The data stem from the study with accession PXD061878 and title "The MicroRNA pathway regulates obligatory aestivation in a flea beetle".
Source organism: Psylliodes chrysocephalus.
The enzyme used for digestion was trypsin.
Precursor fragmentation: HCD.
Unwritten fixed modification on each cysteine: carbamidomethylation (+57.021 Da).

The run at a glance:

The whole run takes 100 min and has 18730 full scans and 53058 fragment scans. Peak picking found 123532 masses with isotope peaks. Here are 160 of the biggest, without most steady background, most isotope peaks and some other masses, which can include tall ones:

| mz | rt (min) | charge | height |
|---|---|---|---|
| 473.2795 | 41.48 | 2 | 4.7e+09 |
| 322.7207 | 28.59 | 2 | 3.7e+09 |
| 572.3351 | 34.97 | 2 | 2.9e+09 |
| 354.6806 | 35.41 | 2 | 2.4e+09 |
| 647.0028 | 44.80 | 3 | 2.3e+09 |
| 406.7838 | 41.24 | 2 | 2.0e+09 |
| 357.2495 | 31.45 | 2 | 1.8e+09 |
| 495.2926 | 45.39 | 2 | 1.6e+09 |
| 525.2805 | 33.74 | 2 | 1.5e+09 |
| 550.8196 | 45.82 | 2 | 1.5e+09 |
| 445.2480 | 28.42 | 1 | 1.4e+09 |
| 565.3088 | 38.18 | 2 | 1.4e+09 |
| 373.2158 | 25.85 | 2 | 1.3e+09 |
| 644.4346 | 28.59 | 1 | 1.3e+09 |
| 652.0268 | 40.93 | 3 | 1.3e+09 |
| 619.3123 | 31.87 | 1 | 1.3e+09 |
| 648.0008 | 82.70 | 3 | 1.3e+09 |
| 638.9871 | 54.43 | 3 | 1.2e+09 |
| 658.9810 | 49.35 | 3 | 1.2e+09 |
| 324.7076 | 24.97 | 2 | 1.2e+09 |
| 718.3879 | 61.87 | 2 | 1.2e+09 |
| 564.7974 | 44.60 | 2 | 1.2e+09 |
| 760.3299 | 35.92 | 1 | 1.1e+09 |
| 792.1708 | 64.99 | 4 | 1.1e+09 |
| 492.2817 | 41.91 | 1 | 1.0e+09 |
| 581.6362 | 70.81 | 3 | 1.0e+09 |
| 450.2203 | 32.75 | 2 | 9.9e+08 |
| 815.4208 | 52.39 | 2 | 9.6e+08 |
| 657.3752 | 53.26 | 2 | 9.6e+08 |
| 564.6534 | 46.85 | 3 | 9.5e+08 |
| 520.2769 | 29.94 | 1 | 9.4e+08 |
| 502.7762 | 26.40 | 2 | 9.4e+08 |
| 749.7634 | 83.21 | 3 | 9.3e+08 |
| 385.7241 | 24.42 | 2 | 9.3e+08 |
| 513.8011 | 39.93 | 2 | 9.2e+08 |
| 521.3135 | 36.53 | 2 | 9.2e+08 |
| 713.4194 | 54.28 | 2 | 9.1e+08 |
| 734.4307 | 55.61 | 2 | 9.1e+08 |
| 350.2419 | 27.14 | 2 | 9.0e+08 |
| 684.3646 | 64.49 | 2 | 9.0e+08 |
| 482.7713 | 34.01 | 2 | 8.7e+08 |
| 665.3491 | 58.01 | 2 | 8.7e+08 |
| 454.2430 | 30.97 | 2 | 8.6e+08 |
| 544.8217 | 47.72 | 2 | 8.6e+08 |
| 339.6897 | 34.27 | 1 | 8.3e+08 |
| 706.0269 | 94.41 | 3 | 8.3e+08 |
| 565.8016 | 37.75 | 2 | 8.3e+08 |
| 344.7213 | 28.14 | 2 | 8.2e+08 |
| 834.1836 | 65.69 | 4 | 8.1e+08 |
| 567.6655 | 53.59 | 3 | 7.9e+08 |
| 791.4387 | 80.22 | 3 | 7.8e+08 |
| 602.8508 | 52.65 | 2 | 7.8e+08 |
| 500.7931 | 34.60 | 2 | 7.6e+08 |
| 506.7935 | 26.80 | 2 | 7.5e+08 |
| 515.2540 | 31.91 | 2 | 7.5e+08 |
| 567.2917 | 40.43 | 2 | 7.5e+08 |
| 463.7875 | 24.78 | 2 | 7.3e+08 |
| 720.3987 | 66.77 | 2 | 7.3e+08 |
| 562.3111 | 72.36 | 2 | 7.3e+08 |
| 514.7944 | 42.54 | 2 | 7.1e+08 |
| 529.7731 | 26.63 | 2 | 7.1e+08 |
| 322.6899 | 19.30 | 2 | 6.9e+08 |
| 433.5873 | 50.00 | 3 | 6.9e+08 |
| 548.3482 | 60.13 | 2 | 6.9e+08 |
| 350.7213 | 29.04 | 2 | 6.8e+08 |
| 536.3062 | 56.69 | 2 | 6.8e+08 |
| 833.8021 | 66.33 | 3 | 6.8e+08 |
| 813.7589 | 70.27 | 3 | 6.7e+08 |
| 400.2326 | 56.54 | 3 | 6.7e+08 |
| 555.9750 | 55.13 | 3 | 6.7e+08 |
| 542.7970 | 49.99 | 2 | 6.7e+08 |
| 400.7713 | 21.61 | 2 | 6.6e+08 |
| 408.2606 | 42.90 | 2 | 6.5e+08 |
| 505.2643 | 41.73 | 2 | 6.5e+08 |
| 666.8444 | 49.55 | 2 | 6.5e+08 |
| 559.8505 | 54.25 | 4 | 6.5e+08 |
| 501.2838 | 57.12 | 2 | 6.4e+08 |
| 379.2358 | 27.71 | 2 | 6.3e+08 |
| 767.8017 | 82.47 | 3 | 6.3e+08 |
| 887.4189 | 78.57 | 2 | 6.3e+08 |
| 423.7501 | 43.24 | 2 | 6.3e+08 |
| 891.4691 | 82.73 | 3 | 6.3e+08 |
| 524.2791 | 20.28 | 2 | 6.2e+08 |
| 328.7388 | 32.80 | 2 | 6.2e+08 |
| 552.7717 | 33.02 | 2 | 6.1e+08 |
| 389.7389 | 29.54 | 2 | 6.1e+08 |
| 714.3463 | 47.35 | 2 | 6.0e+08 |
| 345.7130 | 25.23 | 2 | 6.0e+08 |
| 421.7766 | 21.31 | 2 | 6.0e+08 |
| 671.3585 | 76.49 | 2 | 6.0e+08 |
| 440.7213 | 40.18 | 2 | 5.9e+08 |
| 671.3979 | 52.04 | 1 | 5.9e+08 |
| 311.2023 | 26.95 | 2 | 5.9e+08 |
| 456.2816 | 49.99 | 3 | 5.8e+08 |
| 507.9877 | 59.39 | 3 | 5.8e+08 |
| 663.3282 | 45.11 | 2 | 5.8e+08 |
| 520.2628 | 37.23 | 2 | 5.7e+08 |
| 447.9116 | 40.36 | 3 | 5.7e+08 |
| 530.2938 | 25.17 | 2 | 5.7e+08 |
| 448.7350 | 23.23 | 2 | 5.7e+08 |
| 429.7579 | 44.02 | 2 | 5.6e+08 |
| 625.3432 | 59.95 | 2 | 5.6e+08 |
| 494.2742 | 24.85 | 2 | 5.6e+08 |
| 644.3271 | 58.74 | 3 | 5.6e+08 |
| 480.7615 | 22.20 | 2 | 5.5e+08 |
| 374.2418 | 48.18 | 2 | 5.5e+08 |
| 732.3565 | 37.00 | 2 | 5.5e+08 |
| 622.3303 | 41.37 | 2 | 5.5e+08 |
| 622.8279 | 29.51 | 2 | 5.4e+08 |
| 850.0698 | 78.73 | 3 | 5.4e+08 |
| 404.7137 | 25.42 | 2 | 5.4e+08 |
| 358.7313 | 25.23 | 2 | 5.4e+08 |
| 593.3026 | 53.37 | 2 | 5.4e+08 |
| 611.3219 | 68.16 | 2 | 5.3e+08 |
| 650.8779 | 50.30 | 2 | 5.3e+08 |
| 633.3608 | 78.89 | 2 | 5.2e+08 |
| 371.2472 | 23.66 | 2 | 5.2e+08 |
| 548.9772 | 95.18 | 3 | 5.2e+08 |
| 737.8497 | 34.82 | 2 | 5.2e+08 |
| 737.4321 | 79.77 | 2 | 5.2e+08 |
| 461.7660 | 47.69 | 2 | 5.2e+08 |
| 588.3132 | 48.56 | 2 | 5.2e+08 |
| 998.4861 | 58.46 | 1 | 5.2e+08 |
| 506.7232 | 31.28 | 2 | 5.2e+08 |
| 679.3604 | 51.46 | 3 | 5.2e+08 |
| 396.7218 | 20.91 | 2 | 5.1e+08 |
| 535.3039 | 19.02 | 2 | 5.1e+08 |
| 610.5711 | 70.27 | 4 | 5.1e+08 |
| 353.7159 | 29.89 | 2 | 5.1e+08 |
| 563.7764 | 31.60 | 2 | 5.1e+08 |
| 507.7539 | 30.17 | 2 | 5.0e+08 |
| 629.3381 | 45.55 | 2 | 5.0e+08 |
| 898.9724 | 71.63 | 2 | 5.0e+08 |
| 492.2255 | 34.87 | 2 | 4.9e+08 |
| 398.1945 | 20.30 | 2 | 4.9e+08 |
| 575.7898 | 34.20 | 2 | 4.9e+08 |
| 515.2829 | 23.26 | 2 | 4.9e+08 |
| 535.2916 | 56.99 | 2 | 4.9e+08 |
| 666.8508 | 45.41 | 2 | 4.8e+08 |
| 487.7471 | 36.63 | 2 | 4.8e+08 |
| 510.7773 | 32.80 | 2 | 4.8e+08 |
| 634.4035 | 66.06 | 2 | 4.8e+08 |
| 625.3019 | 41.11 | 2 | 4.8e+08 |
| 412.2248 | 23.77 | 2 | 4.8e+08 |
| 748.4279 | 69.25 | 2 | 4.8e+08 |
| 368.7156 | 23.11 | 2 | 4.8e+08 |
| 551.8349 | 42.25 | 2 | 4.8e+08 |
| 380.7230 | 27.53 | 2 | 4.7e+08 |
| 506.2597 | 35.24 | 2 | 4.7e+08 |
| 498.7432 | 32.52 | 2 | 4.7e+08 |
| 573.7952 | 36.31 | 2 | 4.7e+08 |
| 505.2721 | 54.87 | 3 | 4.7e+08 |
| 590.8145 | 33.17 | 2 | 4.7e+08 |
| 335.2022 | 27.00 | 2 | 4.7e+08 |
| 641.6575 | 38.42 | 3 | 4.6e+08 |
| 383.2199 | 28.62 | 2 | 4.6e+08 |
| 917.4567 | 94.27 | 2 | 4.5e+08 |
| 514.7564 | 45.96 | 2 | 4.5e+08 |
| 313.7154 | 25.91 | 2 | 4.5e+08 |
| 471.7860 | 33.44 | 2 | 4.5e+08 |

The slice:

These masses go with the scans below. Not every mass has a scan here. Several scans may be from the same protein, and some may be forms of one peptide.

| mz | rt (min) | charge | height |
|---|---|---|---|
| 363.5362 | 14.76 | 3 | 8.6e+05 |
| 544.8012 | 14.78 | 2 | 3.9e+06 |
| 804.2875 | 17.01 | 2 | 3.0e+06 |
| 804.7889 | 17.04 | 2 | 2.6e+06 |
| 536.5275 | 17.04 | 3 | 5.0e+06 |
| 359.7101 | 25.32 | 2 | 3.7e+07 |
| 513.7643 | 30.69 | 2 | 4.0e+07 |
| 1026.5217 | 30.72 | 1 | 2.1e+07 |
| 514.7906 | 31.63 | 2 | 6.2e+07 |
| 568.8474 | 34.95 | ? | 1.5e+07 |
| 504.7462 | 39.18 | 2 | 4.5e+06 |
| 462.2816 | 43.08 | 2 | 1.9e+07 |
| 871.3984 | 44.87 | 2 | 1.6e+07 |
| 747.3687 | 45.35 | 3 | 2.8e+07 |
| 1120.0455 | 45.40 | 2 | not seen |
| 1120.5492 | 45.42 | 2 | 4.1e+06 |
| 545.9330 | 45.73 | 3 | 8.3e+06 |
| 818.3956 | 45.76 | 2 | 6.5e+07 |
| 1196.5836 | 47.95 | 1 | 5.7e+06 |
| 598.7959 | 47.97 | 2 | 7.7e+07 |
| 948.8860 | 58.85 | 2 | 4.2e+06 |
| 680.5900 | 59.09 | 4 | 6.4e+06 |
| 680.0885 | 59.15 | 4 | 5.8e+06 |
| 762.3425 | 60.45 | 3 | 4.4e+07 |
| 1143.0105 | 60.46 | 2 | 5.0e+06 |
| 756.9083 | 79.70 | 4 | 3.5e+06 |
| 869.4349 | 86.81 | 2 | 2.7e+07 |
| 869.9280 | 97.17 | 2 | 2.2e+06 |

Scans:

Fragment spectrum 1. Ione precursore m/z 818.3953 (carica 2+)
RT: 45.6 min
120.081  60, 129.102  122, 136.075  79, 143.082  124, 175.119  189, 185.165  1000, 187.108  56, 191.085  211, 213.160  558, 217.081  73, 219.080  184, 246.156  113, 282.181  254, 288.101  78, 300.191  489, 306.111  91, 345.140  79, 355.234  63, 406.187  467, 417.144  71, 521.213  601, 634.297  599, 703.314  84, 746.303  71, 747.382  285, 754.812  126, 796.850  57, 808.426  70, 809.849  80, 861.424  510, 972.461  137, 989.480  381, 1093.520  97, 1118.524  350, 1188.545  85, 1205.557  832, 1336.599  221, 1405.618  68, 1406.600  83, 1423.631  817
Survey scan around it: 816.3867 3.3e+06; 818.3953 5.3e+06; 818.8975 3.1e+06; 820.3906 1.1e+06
Proposed sequence: LVSMSEQNLLDCAR, probability 0.99
Protein: Uncharacterized protein (PSYICH_LOCUS13381, A0A9P0GET6)
Annotated peaks:
mz,ion
175.119,y1
185.165,a2
187.108,int(VS)
191.085,int(SM-CO)
213.160,b2
217.081,int(SE)
219.080,int(SM)
246.156,y2
282.181,b3-H2O
288.101,int(SMS-H2O)
300.191,b3
306.111,int(SMS)
345.140,int(SEQ)
406.187,y3
521.213,y4
634.297,y5
703.314,y12-H2O^2+
747.382,y6
861.424,y7
972.461,y8-NH3
989.480,y8
1118.524,y9
1205.557,y10
1336.599,y11
1405.618,y12-H2O
1406.600,y12-NH3
1423.631,y12

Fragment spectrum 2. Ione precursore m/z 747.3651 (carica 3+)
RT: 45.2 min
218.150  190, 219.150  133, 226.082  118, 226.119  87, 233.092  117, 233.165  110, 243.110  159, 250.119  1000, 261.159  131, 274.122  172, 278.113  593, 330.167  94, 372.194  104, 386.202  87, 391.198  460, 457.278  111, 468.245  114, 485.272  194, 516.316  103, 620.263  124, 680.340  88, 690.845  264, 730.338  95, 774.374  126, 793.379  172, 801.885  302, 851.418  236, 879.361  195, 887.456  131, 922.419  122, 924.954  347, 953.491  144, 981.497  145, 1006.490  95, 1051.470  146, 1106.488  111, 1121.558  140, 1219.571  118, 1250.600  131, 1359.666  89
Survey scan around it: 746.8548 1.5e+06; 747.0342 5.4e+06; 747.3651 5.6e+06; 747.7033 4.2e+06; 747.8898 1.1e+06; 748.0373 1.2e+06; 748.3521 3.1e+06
Proposed sequence: NYIFVNENDEEDLKQAVAK picked at isotope +1, probability 0.90
Protein: Uncharacterized protein (PSYICH_LOCUS13381, A0A9P0GET6)
Annotated peaks:
mz,ion
218.150,y2
233.165,int(IF-CO)
250.119,a2
261.159,int(IF)
278.113,b2
391.198,b3
485.272,int(DLKQ)
516.316,y5
680.340,y12^2+
801.885,y14^2+
851.418,y15^2+
924.954,y16^2+
981.497,y17^2+
1359.666,y12

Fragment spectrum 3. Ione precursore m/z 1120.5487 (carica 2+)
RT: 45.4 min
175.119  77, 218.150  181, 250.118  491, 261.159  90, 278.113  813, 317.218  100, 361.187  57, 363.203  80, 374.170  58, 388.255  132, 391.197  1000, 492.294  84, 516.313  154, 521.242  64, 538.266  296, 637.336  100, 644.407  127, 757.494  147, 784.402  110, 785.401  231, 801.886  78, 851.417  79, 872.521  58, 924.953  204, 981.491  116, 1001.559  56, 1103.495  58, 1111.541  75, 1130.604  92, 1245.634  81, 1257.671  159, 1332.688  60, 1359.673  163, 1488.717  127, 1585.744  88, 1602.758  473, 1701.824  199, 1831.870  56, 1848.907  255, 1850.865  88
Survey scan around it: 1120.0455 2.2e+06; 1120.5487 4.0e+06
Proposed sequence: NYIFVNENDEEDLKQAVAK picked at isotope +1, probability 0.99
Protein: Uncharacterized protein (PSYICH_LOCUS13381, A0A9P0GET6)
Annotated peaks:
mz,ion
218.150,y2
250.118,a2
261.159,int(IF)
278.113,b2
317.218,y3
361.187,int(FVN)
363.203,a3
374.170,b3-NH3
388.255,y4
391.197,b3
516.313,y5
521.242,b4-NH3
538.266,b4
637.336,b5
644.407,y6
757.494,y7
801.886,y14^2+
851.417,y15^2+
872.521,y8
924.953,y16^2+
981.491,y17^2+
1001.559,y9
1111.541,parent-NH3^2+
1130.604,y10
1245.634,y11
1359.673,y12
1488.717,y13
1585.744,y14-NH3
1602.758,y14
1701.824,y15
1831.870,y16-NH3
1848.907,y16

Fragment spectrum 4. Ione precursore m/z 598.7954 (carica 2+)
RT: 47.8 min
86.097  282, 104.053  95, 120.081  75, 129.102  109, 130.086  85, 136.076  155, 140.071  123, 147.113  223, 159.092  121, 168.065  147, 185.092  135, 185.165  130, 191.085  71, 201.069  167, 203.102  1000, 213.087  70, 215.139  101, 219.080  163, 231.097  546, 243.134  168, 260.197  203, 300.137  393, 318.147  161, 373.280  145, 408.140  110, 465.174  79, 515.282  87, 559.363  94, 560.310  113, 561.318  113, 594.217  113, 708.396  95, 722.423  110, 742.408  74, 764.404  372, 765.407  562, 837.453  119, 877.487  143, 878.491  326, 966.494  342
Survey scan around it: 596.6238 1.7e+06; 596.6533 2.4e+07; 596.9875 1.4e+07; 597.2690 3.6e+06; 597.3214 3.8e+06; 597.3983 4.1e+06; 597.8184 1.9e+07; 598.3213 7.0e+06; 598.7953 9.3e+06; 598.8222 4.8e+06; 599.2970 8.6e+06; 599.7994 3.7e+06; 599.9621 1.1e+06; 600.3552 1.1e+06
Proposed sequence: TEEDYWIIK, probability 0.99
Protein: Uncharacterized protein (PSYICH_LOCUS13381, A0A9P0GET6)
Annotated peaks:
mz,ion
86.097,imm L/I
129.102,y1-H2O
130.086,y1-NH3
136.076,imm Y
147.113,y1
159.092,imm W
203.102,a2
213.087,b2-H2O
231.097,b2
260.197,y2
373.280,y3
408.140,int(EDY)
465.174,int(DYW)
559.363,y4
594.217,int(EDYW)
722.423,y5
837.453,y6
966.494,y7

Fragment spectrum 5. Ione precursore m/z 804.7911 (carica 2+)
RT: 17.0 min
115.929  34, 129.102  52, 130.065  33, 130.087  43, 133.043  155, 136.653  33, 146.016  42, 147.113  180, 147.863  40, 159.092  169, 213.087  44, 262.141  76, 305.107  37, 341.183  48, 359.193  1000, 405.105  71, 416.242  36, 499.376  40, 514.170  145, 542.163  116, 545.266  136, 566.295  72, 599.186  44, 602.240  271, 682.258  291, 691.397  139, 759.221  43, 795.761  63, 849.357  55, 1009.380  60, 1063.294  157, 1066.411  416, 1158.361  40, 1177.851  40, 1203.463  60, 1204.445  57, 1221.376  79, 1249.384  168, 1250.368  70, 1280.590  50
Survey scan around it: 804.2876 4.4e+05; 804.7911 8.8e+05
Proposed sequence: DECHGCSGCWPDK picked at isotope +1, probability 0.99
Protein: Uncharacterized protein (PSYICH_LOCUS13381, A0A9P0GET6)
Annotated peaks:
mz,ion
129.102,y1-H2O
130.087,y1-NH3
133.043,imm C(cam)
147.113,y1
159.092,imm W
213.087,int(PD)
262.141,y2
341.183,y3-H2O
359.193,y3
405.105,b3
514.170,a4
542.163,b4
545.266,y4
599.186,b5
602.240,y10^2+
682.258,y11^2+
759.221,b6
795.761,parent-NH3^2+
849.357,y7
1009.380,y8
1063.294,b9
1066.411,y9
1203.463,y10
1249.384,b10

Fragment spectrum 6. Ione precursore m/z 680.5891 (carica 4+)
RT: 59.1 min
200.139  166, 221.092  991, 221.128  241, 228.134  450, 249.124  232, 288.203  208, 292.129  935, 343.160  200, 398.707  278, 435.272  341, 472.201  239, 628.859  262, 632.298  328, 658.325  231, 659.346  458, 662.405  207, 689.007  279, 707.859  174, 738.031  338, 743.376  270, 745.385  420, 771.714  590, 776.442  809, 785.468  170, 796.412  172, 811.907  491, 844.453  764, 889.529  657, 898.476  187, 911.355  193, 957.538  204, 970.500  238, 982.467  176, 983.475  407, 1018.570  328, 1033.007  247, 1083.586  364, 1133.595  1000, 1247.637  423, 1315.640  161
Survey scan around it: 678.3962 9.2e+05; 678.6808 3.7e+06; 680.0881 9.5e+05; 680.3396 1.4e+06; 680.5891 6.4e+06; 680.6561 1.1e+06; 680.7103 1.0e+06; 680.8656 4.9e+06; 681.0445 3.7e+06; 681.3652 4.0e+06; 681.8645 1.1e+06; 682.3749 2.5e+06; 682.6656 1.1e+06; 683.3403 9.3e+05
Proposed sequence: YGALTFVDEVHAVGLYGEHGAGIGER picked at isotope +2, probability 0.99
Protein: 5-aminolevulinate synthase (PSYICH_LOCUS4385, A0A9P0CL59)
Annotated peaks:
mz,ion
221.092,b2
221.128,int(TF-CO)
228.134,int(AVG)
249.124,int(TF)
292.129,b3
398.707,y8^2+
658.325,y13^2+
659.346,y7
689.007,y20^3+
707.859,y14^2+
738.031,y21^3+
743.376,y15^2+
771.714,y22^3+
796.412,y8
811.907,y16^2+
982.467,y10
983.475,y19^2+
1033.007,y20^2+
1315.640,y13

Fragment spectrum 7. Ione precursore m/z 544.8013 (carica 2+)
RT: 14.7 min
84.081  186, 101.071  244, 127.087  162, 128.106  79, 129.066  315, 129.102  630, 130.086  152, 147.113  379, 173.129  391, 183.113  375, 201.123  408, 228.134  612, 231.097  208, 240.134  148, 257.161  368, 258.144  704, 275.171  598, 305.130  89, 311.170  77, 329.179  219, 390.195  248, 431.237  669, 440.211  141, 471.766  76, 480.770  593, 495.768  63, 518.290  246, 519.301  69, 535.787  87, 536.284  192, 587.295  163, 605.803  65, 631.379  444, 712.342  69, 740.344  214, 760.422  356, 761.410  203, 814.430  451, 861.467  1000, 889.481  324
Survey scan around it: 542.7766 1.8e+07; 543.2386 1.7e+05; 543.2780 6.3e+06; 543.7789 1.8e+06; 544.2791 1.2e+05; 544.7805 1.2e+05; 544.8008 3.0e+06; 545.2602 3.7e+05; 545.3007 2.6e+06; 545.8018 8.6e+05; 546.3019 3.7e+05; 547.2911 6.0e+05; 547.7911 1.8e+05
Proposed sequence: GAVTEIKDQK, probability 0.99
Protein: Uncharacterized protein (PSYICH_LOCUS13381, A0A9P0GET6)
Annotated peaks:
mz,ion
84.081,imm K-NH3
101.071,a2
129.066,b2
129.102,y1-H2O
130.086,y1-NH3
147.113,y1
173.129,int(VT-CO)
183.113,int(VT-H2O)
201.123,int(VT)
228.134,b3
231.097,int(TE)
257.161,y2-H2O
258.144,y2-NH3
275.171,y2
311.170,b4-H2O
329.179,b4
390.195,y3
431.237,y7^2+
440.211,b5-H2O
471.766,y8-H2O^2+
480.770,y8^2+
518.290,y4
535.787,parent-H2O^2+
536.284,parent-NH3^2+
631.379,y5
760.422,y6
814.430,b8
861.467,y7

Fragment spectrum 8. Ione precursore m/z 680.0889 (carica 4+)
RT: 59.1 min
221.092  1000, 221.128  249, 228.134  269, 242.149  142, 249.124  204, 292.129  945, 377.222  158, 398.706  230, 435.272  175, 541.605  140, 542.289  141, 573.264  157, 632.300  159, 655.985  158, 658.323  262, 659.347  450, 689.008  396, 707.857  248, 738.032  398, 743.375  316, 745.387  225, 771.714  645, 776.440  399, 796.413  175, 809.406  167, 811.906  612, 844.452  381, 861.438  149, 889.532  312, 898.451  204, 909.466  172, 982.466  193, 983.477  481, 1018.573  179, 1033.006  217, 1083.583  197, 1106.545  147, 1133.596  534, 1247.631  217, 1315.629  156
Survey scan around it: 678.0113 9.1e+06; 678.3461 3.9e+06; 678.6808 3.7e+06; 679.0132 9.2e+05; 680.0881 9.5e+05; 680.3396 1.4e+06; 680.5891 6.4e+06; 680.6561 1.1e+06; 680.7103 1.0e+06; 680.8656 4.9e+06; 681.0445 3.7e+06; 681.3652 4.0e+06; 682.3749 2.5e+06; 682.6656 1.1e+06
Proposed sequence: YGALTFVDEVHAVGLYGEHGAGIGER, probability 0.99
Protein: 5-aminolevulinate synthase (PSYICH_LOCUS4385, A0A9P0CL59)
Annotated peaks:
mz,ion
221.092,b2
221.128,int(TF-CO)
242.149,int(GAL)
249.124,int(TF)
292.129,b3
398.706,y8^2+
541.605,y16^3+
655.985,y19^3+
658.323,y13^2+
659.347,y7
689.008,y20^3+
707.857,y14^2+
738.032,y21^3+
743.375,y15^2+
771.714,y22^3+
796.413,y8
809.406,y23^3+
811.906,y16^2+
861.438,y17^2+
982.466,y10
983.477,y19^2+
1033.006,y20^2+
1106.545,y21^2+
1315.629,y13
Apparently also in the isolation window: INDELNNLFLR (2+), giving b2 228.134, y3 435.272, y6 776.440, y8 1018.573, y9 1133.596, y10 1247.631

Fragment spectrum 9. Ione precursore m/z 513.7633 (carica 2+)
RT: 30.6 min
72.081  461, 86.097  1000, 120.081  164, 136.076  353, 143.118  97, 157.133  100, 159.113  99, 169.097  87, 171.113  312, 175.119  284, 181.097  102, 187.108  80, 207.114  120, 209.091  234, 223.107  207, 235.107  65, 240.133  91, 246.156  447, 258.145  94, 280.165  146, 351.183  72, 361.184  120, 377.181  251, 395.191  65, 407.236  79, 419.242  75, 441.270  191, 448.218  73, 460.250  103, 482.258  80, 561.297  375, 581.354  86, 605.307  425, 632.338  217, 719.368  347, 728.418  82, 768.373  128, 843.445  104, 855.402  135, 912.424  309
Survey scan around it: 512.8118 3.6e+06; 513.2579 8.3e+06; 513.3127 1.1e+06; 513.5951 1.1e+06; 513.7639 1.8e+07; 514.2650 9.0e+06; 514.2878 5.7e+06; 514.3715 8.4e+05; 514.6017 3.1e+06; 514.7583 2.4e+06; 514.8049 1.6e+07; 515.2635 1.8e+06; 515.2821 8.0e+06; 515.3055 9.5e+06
Proposed sequence: [-17.0265]-QPVSATVDAR, probability 0.99
Protein: Uncharacterized protein (PSYICH_LOCUS13381, A0A9P0GET6)
Annotated peaks:
mz,ion
72.081,imm V
159.113,int(VS-CO)
169.097,int(VS-H2O)
175.119,y1
181.097,a2
187.108,int(VS)
209.091,b2
240.133,int(VSA-H2O)
246.156,y2
258.145,int(VSA)
280.165,a3
351.183,y7-H2O^2+
361.184,y3
377.181,b4-H2O
395.191,b4
448.218,b5-H2O
460.250,y4
561.297,y5
632.338,y6
719.368,y7

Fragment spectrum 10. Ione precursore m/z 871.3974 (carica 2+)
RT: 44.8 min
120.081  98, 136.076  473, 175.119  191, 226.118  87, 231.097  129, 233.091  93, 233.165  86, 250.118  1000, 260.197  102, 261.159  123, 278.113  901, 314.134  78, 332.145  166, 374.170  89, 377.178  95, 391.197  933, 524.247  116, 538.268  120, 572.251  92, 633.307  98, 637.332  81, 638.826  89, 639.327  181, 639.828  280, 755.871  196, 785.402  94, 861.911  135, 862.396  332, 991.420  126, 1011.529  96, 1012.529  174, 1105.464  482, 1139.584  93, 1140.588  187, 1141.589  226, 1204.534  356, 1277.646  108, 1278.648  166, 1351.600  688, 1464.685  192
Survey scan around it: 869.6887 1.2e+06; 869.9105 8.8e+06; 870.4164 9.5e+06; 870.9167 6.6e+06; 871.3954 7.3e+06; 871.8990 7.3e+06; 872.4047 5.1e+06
Proposed sequence: NYIFVNENDEEDLK, probability 0.99
Protein: Uncharacterized protein (PSYICH_LOCUS13381, A0A9P0GET6)
Annotated peaks:
mz,ion
120.081,imm F
136.076,imm Y
233.165,int(IF-CO)
250.118,a2
260.197,y2
261.159,int(IF)
278.113,b2
374.170,b3-NH3
391.197,b3
538.268,b4
633.307,y5
637.332,b5
862.396,parent-H2O^2+
991.420,y8
1105.464,y9
1204.534,y10
1351.600,y11
1464.685,y12
Apparently also in the isolation window: TETMHQNLFLFSDR (2+), giving y1 175.119, b2 231.097, b3 332.145, y3 377.178, y4 524.247, y8 1011.529, y9 1139.584

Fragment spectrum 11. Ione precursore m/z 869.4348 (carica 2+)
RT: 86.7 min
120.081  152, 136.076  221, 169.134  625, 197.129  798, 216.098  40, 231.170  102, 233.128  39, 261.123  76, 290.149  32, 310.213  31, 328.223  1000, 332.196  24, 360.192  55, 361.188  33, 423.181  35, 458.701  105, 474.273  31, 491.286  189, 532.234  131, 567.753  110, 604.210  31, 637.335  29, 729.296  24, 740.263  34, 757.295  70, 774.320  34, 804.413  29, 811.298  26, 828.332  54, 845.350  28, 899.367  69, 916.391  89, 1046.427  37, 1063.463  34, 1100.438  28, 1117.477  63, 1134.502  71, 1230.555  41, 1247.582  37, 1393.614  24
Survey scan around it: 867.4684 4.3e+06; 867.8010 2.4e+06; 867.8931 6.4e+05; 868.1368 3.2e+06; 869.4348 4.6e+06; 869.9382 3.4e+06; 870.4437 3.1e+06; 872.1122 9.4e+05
Proposed sequence: NTNNCGIAAFALYPVL, probability 0.99
Protein: Uncharacterized protein (PSYICH_LOCUS13381, A0A9P0GET6)
Annotated peaks:
mz,ion
120.081,imm F
136.076,imm Y
169.134,int(PV-CO)
197.129,int(PV)
216.098,b2
231.170,y2
233.128,int(YP-CO)
261.123,int(YP)
290.149,int(AAF)
310.213,y3-H2O
328.223,y3
332.196,int(FAL)
360.192,int(YPV)
361.188,int(AAFA)
491.286,y4
604.210,b5
757.295,b7-NH3
774.320,b7
828.332,b8-NH3
845.350,b8
899.367,b9-NH3
916.391,b9
1046.427,b10-NH3
1063.463,b10
1117.477,b11-NH3
1134.502,b11
1230.555,b12-NH3
1247.582,b12
1393.614,b13-NH3

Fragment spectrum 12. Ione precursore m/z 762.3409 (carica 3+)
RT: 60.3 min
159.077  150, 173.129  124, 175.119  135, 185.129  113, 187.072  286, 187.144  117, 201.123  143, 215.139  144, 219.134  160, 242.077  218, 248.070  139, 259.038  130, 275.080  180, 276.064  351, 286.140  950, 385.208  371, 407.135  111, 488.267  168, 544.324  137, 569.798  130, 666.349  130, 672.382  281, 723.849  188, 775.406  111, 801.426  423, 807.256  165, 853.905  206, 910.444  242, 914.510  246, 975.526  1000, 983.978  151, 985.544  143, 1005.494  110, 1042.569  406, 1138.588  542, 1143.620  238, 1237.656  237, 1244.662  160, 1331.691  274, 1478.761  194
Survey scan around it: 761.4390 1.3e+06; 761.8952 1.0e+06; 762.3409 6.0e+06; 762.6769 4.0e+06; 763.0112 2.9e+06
Proposed sequence: DCGGCWAFSTTGAIEGAHFIK, probability 0.99
Protein: Uncharacterized protein (PSYICH_LOCUS13381, A0A9P0GET6)
Annotated peaks:
mz,ion
248.070,a2
275.080,int(CGG)
276.064,b2
544.324,y4
666.349,y13^2+
672.382,y6
775.406,y15^2+
801.426,y7
807.256,b7
914.510,y8
985.544,y9
1042.569,y10
1143.620,y11
1244.662,y12
1331.691,y13
1478.761,y14

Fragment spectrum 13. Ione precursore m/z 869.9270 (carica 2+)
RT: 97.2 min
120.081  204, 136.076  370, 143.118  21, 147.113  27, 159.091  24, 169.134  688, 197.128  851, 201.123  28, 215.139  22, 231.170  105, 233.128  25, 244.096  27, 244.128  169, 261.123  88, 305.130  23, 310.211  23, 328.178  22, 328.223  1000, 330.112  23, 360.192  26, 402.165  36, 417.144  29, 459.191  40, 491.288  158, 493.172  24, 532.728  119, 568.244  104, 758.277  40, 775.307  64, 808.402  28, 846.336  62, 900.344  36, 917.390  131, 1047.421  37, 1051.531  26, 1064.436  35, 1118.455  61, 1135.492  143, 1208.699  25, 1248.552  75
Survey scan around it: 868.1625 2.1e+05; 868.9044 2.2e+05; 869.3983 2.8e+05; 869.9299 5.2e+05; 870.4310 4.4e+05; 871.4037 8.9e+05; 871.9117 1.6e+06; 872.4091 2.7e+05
Proposed sequence: NTN[+0.9840]NCGIAAFALYPVL, probability 0.50; alternatively NTNN[+0.9840]CGIAAFALYPVL, probability 0.45
The doubt is over which residue is modified.
Protein: Uncharacterized protein (PSYICH_LOCUS13381, A0A9P0GET6)
Annotated peaks (first sequence):
mz,ion
120.081,imm F
136.076,imm Y
169.134,int(PV-CO)
197.128,int(PV)
231.170,y2
233.128,int(YP-CO)
261.123,int(YP)
310.211,y3-H2O
328.223,y3
360.192,int(YPV)
491.288,y4
758.277,b7-NH3
775.307,b7
846.336,b8
900.344,b9-NH3
917.390,b9
1047.421,b10-NH3
1064.436,b10
1118.455,b11-NH3
1135.492,b11
1248.552,b12

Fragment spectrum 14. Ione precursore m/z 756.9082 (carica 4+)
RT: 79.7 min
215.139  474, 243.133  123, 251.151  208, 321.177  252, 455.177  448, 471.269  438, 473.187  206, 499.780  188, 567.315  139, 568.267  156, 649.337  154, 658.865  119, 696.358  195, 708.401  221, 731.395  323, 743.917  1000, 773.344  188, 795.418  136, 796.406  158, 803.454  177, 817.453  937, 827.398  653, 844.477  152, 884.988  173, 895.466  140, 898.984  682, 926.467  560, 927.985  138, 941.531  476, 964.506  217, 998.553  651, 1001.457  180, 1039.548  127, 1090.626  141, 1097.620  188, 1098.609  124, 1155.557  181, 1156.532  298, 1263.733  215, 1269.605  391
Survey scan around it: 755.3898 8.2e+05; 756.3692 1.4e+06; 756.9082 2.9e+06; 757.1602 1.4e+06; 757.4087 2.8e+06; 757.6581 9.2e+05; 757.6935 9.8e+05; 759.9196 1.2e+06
Proposed sequence: no reliable match

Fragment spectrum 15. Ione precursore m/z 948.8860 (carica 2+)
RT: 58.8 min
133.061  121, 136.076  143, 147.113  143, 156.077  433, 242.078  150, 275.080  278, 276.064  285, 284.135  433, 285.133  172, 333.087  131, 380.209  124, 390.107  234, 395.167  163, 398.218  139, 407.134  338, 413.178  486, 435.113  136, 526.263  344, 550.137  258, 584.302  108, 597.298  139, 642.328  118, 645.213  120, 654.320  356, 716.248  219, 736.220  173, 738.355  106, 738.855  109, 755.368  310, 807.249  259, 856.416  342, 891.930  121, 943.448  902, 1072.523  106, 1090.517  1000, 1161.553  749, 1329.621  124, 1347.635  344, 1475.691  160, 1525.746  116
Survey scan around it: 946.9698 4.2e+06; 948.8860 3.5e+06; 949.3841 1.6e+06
Against scan 12, this peptide measures about 388.24 Da lighter. Recurring here: scan 12's b2 and b7. Shifted by that mass: scan 12's y4 to 156.077 (y1 here), y6 to 284.135 (y3 here), y7 to 413.178 (y4 here), y8 to 526.263 (y5 here), y9 to 597.298 (y6 here).
Proposed sequence: DCGGCWAFSTTGAIEGAH, probability 0.99
Protein: Uncharacterized protein (PSYICH_LOCUS13381, A0A9P0GET6)
Annotated peaks:
mz,ion
156.077,y1
275.080,int(CGG)
276.064,b2
284.135,y3
333.087,b3
390.107,b4
395.167,y4-H2O
413.178,y4
435.113,int(CGGC)
526.263,y5
550.137,b5
597.298,y6
654.320,y7
736.220,b6
755.368,y8
807.249,b7
856.416,y9
943.448,y10
1090.517,y11
1161.553,y12
1329.621,y13-H2O
1347.635,y13

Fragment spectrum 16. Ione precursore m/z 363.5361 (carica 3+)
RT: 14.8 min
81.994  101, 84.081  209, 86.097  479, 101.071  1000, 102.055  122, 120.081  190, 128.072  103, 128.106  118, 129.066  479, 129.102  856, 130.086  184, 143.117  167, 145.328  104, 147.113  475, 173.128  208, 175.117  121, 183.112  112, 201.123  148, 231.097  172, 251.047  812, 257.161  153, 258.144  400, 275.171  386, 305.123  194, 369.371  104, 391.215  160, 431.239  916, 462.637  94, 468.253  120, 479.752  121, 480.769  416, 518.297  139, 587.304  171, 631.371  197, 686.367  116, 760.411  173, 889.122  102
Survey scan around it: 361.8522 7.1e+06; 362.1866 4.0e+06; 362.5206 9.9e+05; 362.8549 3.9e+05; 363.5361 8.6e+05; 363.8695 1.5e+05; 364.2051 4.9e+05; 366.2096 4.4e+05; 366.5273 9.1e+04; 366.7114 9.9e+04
The same neutral mass as scan 7, at another charge and at about the same time. Recurring here: that scan's b2, y1, y2, y4, y5, y6, y7^2+ and y8^2+.
Proposed sequence: GAVTEIKDQK, probability 0.99
Protein: Uncharacterized protein (PSYICH_LOCUS13381, A0A9P0GET6)
Annotated peaks:
mz,ion
84.081,imm K-NH3
86.097,imm L/I
101.071,a2
102.055,imm E
129.066,b2
129.102,y1-H2O
130.086,y1-NH3
147.113,y1
173.128,int(VT-CO)
183.112,int(VT-H2O)
201.123,int(VT)
231.097,int(TE)
257.161,y2-H2O
258.144,y2-NH3
275.171,y2
431.239,y7^2+
480.769,y8^2+
518.297,y4
631.371,y5
760.411,y6

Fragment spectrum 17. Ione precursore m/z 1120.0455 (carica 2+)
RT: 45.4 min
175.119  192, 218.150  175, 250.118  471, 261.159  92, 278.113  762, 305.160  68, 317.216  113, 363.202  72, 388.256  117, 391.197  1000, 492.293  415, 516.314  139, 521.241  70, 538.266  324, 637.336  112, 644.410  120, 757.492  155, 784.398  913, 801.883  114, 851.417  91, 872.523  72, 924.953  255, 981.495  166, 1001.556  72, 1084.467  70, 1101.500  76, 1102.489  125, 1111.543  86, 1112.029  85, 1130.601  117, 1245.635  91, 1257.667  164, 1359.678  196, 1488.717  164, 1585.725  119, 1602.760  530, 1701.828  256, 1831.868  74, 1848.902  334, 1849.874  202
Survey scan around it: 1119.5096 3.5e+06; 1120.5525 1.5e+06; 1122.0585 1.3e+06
Against scan 10, the neutral mass is about 497.30 Da heavier. Shared peaks include scan 10's b2, b3, b4 and b5. Shifted by that mass: that scan's y2 to 757.492 (y7 here), y5 to 1130.601 (y10 here), y8 to 1488.717 (y13 here), y9 to 1602.760 (y14 here), y10 to 1701.828 (y15 here).
Proposed sequence: NYIFVNENDEEDLKQAVAK, probability 0.99
Protein: Uncharacterized protein (PSYICH_LOCUS13381, A0A9P0GET6)
Annotated peaks:
mz,ion
218.150,y2
250.118,a2
261.159,int(IF)
278.113,b2
317.216,y3
363.202,a3
388.256,y4
391.197,b3
516.314,y5
521.241,b4-NH3
538.266,b4
637.336,b5
644.410,y6
757.492,y7
801.883,y14^2+
851.417,y15^2+
872.523,y8
924.953,y16^2+
981.495,y17^2+
1001.556,y9
1111.543,parent-NH3^2+
1130.601,y10
1245.635,y11
1359.678,y12
1488.717,y13
1585.725,y14-NH3
1602.760,y14
1701.828,y15
1831.868,y16-NH3
1848.902,y16

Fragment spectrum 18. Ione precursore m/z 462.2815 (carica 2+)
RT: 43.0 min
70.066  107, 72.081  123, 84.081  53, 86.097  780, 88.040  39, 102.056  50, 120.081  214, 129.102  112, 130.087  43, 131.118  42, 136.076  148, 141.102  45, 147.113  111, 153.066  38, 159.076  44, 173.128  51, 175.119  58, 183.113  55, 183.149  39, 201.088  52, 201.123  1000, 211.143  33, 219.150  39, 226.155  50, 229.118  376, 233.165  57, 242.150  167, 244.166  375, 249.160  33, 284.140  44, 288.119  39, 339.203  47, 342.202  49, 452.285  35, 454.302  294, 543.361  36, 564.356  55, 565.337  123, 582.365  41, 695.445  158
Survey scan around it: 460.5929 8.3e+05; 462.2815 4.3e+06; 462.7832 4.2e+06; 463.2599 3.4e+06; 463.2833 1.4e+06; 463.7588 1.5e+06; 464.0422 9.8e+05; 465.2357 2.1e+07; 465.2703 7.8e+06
Proposed sequence: DLLQPLPK, probability 0.99
Protein: Uncharacterized protein (PSYICH_LOCUS13381, A0A9P0GET6)
Annotated peaks:
mz,ion
70.066,imm P
84.081,imm K-NH3
86.097,imm L/I
88.040,a1
129.102,y1-H2O
130.087,y1-NH3
147.113,y1
183.149,int(PL-CO)
201.123,a2
211.143,int(PL)
226.155,y2-H2O
229.118,b2
242.150,int(LQ)
244.166,y2
339.203,int(LQP)
342.202,b3
452.285,int(LLQP)
454.302,y4
565.337,y5-NH3
582.365,y5
695.445,y6

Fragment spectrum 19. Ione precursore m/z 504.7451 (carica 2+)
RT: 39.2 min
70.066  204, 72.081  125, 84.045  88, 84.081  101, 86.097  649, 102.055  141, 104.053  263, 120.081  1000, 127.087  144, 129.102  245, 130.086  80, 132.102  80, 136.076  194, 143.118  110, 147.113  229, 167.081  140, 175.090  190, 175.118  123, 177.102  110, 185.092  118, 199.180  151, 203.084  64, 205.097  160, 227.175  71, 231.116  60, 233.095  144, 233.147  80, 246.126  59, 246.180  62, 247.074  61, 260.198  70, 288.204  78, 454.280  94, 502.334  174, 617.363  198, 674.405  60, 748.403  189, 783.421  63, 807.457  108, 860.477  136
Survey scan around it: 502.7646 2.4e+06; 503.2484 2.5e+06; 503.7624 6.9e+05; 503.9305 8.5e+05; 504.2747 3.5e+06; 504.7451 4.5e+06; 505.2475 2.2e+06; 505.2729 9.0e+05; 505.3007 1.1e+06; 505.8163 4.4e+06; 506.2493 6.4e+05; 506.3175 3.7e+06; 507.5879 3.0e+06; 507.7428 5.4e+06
Proposed sequence: EMMDTLIR, probability 0.90
Protein: 5-aminolevulinate synthase (PSYICH_LOCUS4385, A0A9P0CL59)
Annotated peaks:
mz,ion
84.045,imm E-H2O
86.097,imm L/I
102.055,a1
104.053,imm M
175.118,y1
233.095,a2
288.204,y2
502.334,y4
617.363,y5
748.403,y6

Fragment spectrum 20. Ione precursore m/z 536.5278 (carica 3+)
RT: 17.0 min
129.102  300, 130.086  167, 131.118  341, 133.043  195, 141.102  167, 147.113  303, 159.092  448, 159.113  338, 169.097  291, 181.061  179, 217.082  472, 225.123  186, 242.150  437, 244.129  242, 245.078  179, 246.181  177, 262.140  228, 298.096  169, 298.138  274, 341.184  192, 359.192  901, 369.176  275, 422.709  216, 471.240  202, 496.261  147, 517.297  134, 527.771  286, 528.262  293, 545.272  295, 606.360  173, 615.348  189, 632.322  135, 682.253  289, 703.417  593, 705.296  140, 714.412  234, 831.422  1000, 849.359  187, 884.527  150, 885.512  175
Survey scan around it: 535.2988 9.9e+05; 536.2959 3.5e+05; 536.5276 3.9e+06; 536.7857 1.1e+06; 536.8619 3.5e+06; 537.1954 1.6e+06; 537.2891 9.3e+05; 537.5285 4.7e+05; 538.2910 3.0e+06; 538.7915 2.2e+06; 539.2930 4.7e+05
Proposed sequence: DECHGCSGCWPDK, probability 0.99
Protein: Uncharacterized protein (PSYICH_LOCUS13381, A0A9P0GET6)
Annotated peaks:
mz,ion
129.102,y1-H2O
130.086,y1-NH3
133.043,imm C(cam)
147.113,y1
159.092,imm W
217.082,a2
244.129,y2-H2O
245.078,b2
262.140,y2
341.184,y3-H2O
359.192,y3
545.272,y4
682.253,y11^2+
705.296,y5
849.359,y7

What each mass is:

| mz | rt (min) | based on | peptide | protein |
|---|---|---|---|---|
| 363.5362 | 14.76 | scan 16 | GAVTEIKDQK | Uncharacterized protein (A0A9P0GET6) |
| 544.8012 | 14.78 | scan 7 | GAVTEIKDQK | Uncharacterized protein (A0A9P0GET6) |
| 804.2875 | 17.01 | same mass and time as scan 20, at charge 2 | DECHGCSGCWPDK | Uncharacterized protein (A0A9P0GET6) |
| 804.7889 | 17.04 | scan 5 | DECHGCSGCWPDK picked at isotope +1 | Uncharacterized protein (A0A9P0GET6) |
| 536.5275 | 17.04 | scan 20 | DECHGCSGCWPDK | Uncharacterized protein (A0A9P0GET6) |
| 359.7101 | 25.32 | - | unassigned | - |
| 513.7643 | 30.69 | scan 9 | [-17.0265]-QPVSATVDAR | Uncharacterized protein (A0A9P0GET6) |
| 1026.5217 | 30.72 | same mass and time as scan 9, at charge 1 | [-17.0265]-QPVSATVDAR | Uncharacterized protein (A0A9P0GET6) |
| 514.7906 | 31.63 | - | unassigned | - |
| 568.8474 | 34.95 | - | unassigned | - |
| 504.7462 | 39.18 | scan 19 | EMMDTLIR | 5-aminolevulinate synthase (A0A9P0CL59) |
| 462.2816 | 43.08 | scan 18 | DLLQPLPK | Uncharacterized protein (A0A9P0GET6) |
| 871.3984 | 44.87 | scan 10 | NYIFVNENDEEDLK | Uncharacterized protein (A0A9P0GET6) |
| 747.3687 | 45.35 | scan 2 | NYIFVNENDEEDLKQAVAK picked at isotope +1 | Uncharacterized protein (A0A9P0GET6) |
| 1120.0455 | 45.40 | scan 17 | NYIFVNENDEEDLKQAVAK | Uncharacterized protein (A0A9P0GET6) |
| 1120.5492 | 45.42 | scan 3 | NYIFVNENDEEDLKQAVAK picked at isotope +1 | Uncharacterized protein (A0A9P0GET6) |
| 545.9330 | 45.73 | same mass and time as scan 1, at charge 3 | LVSMSEQNLLDCAR | Uncharacterized protein (A0A9P0GET6) |
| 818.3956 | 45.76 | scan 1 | LVSMSEQNLLDCAR | Uncharacterized protein (A0A9P0GET6) |
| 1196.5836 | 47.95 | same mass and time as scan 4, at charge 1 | TEEDYWIIK | Uncharacterized protein (A0A9P0GET6) |
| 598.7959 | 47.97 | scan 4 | TEEDYWIIK | Uncharacterized protein (A0A9P0GET6) |
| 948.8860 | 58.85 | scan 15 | DCGGCWAFSTTGAIEGAH | Uncharacterized protein (A0A9P0GET6) |
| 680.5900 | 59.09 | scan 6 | YGALTFVDEVHAVGLYGEHGAGIGER picked at isotope +2 | 5-aminolevulinate synthase (A0A9P0CL59) |
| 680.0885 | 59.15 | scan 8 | YGALTFVDEVHAVGLYGEHGAGIGER | 5-aminolevulinate synthase (A0A9P0CL59) |
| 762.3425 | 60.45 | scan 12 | DCGGCWAFSTTGAIEGAHFIK | Uncharacterized protein (A0A9P0GET6) |
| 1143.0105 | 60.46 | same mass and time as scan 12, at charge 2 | DCGGCWAFSTTGAIEGAHFIK | Uncharacterized protein (A0A9P0GET6) |
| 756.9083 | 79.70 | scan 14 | unassigned | - |
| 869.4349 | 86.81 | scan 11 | NTNNCGIAAFALYPVL | Uncharacterized protein (A0A9P0GET6) |
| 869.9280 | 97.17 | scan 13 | NTN[+0.9840]NCGIAAFALYPVL (site uncertain) | Uncharacterized protein (A0A9P0GET6) |

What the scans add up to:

- Scans 1, 2, 3, 4, 5, 7, 9, 10, 11, 12, 13, 15, 16, 17, 18 and 20: 11 peptides of Uncharacterized protein (PSYICH_LOCUS13381, A0A9P0GET6). These scans cover residues 87-94, 123-153, 157-183, 221-249, 285-293 and 311-326 of its 326 residues.
- Scans 6, 8 and 19: 2 peptides of 5-aminolevulinate synthase (PSYICH_LOCUS4385, A0A9P0CL59). These scans cover residues 300-325 and 477-484 of its 545 residues.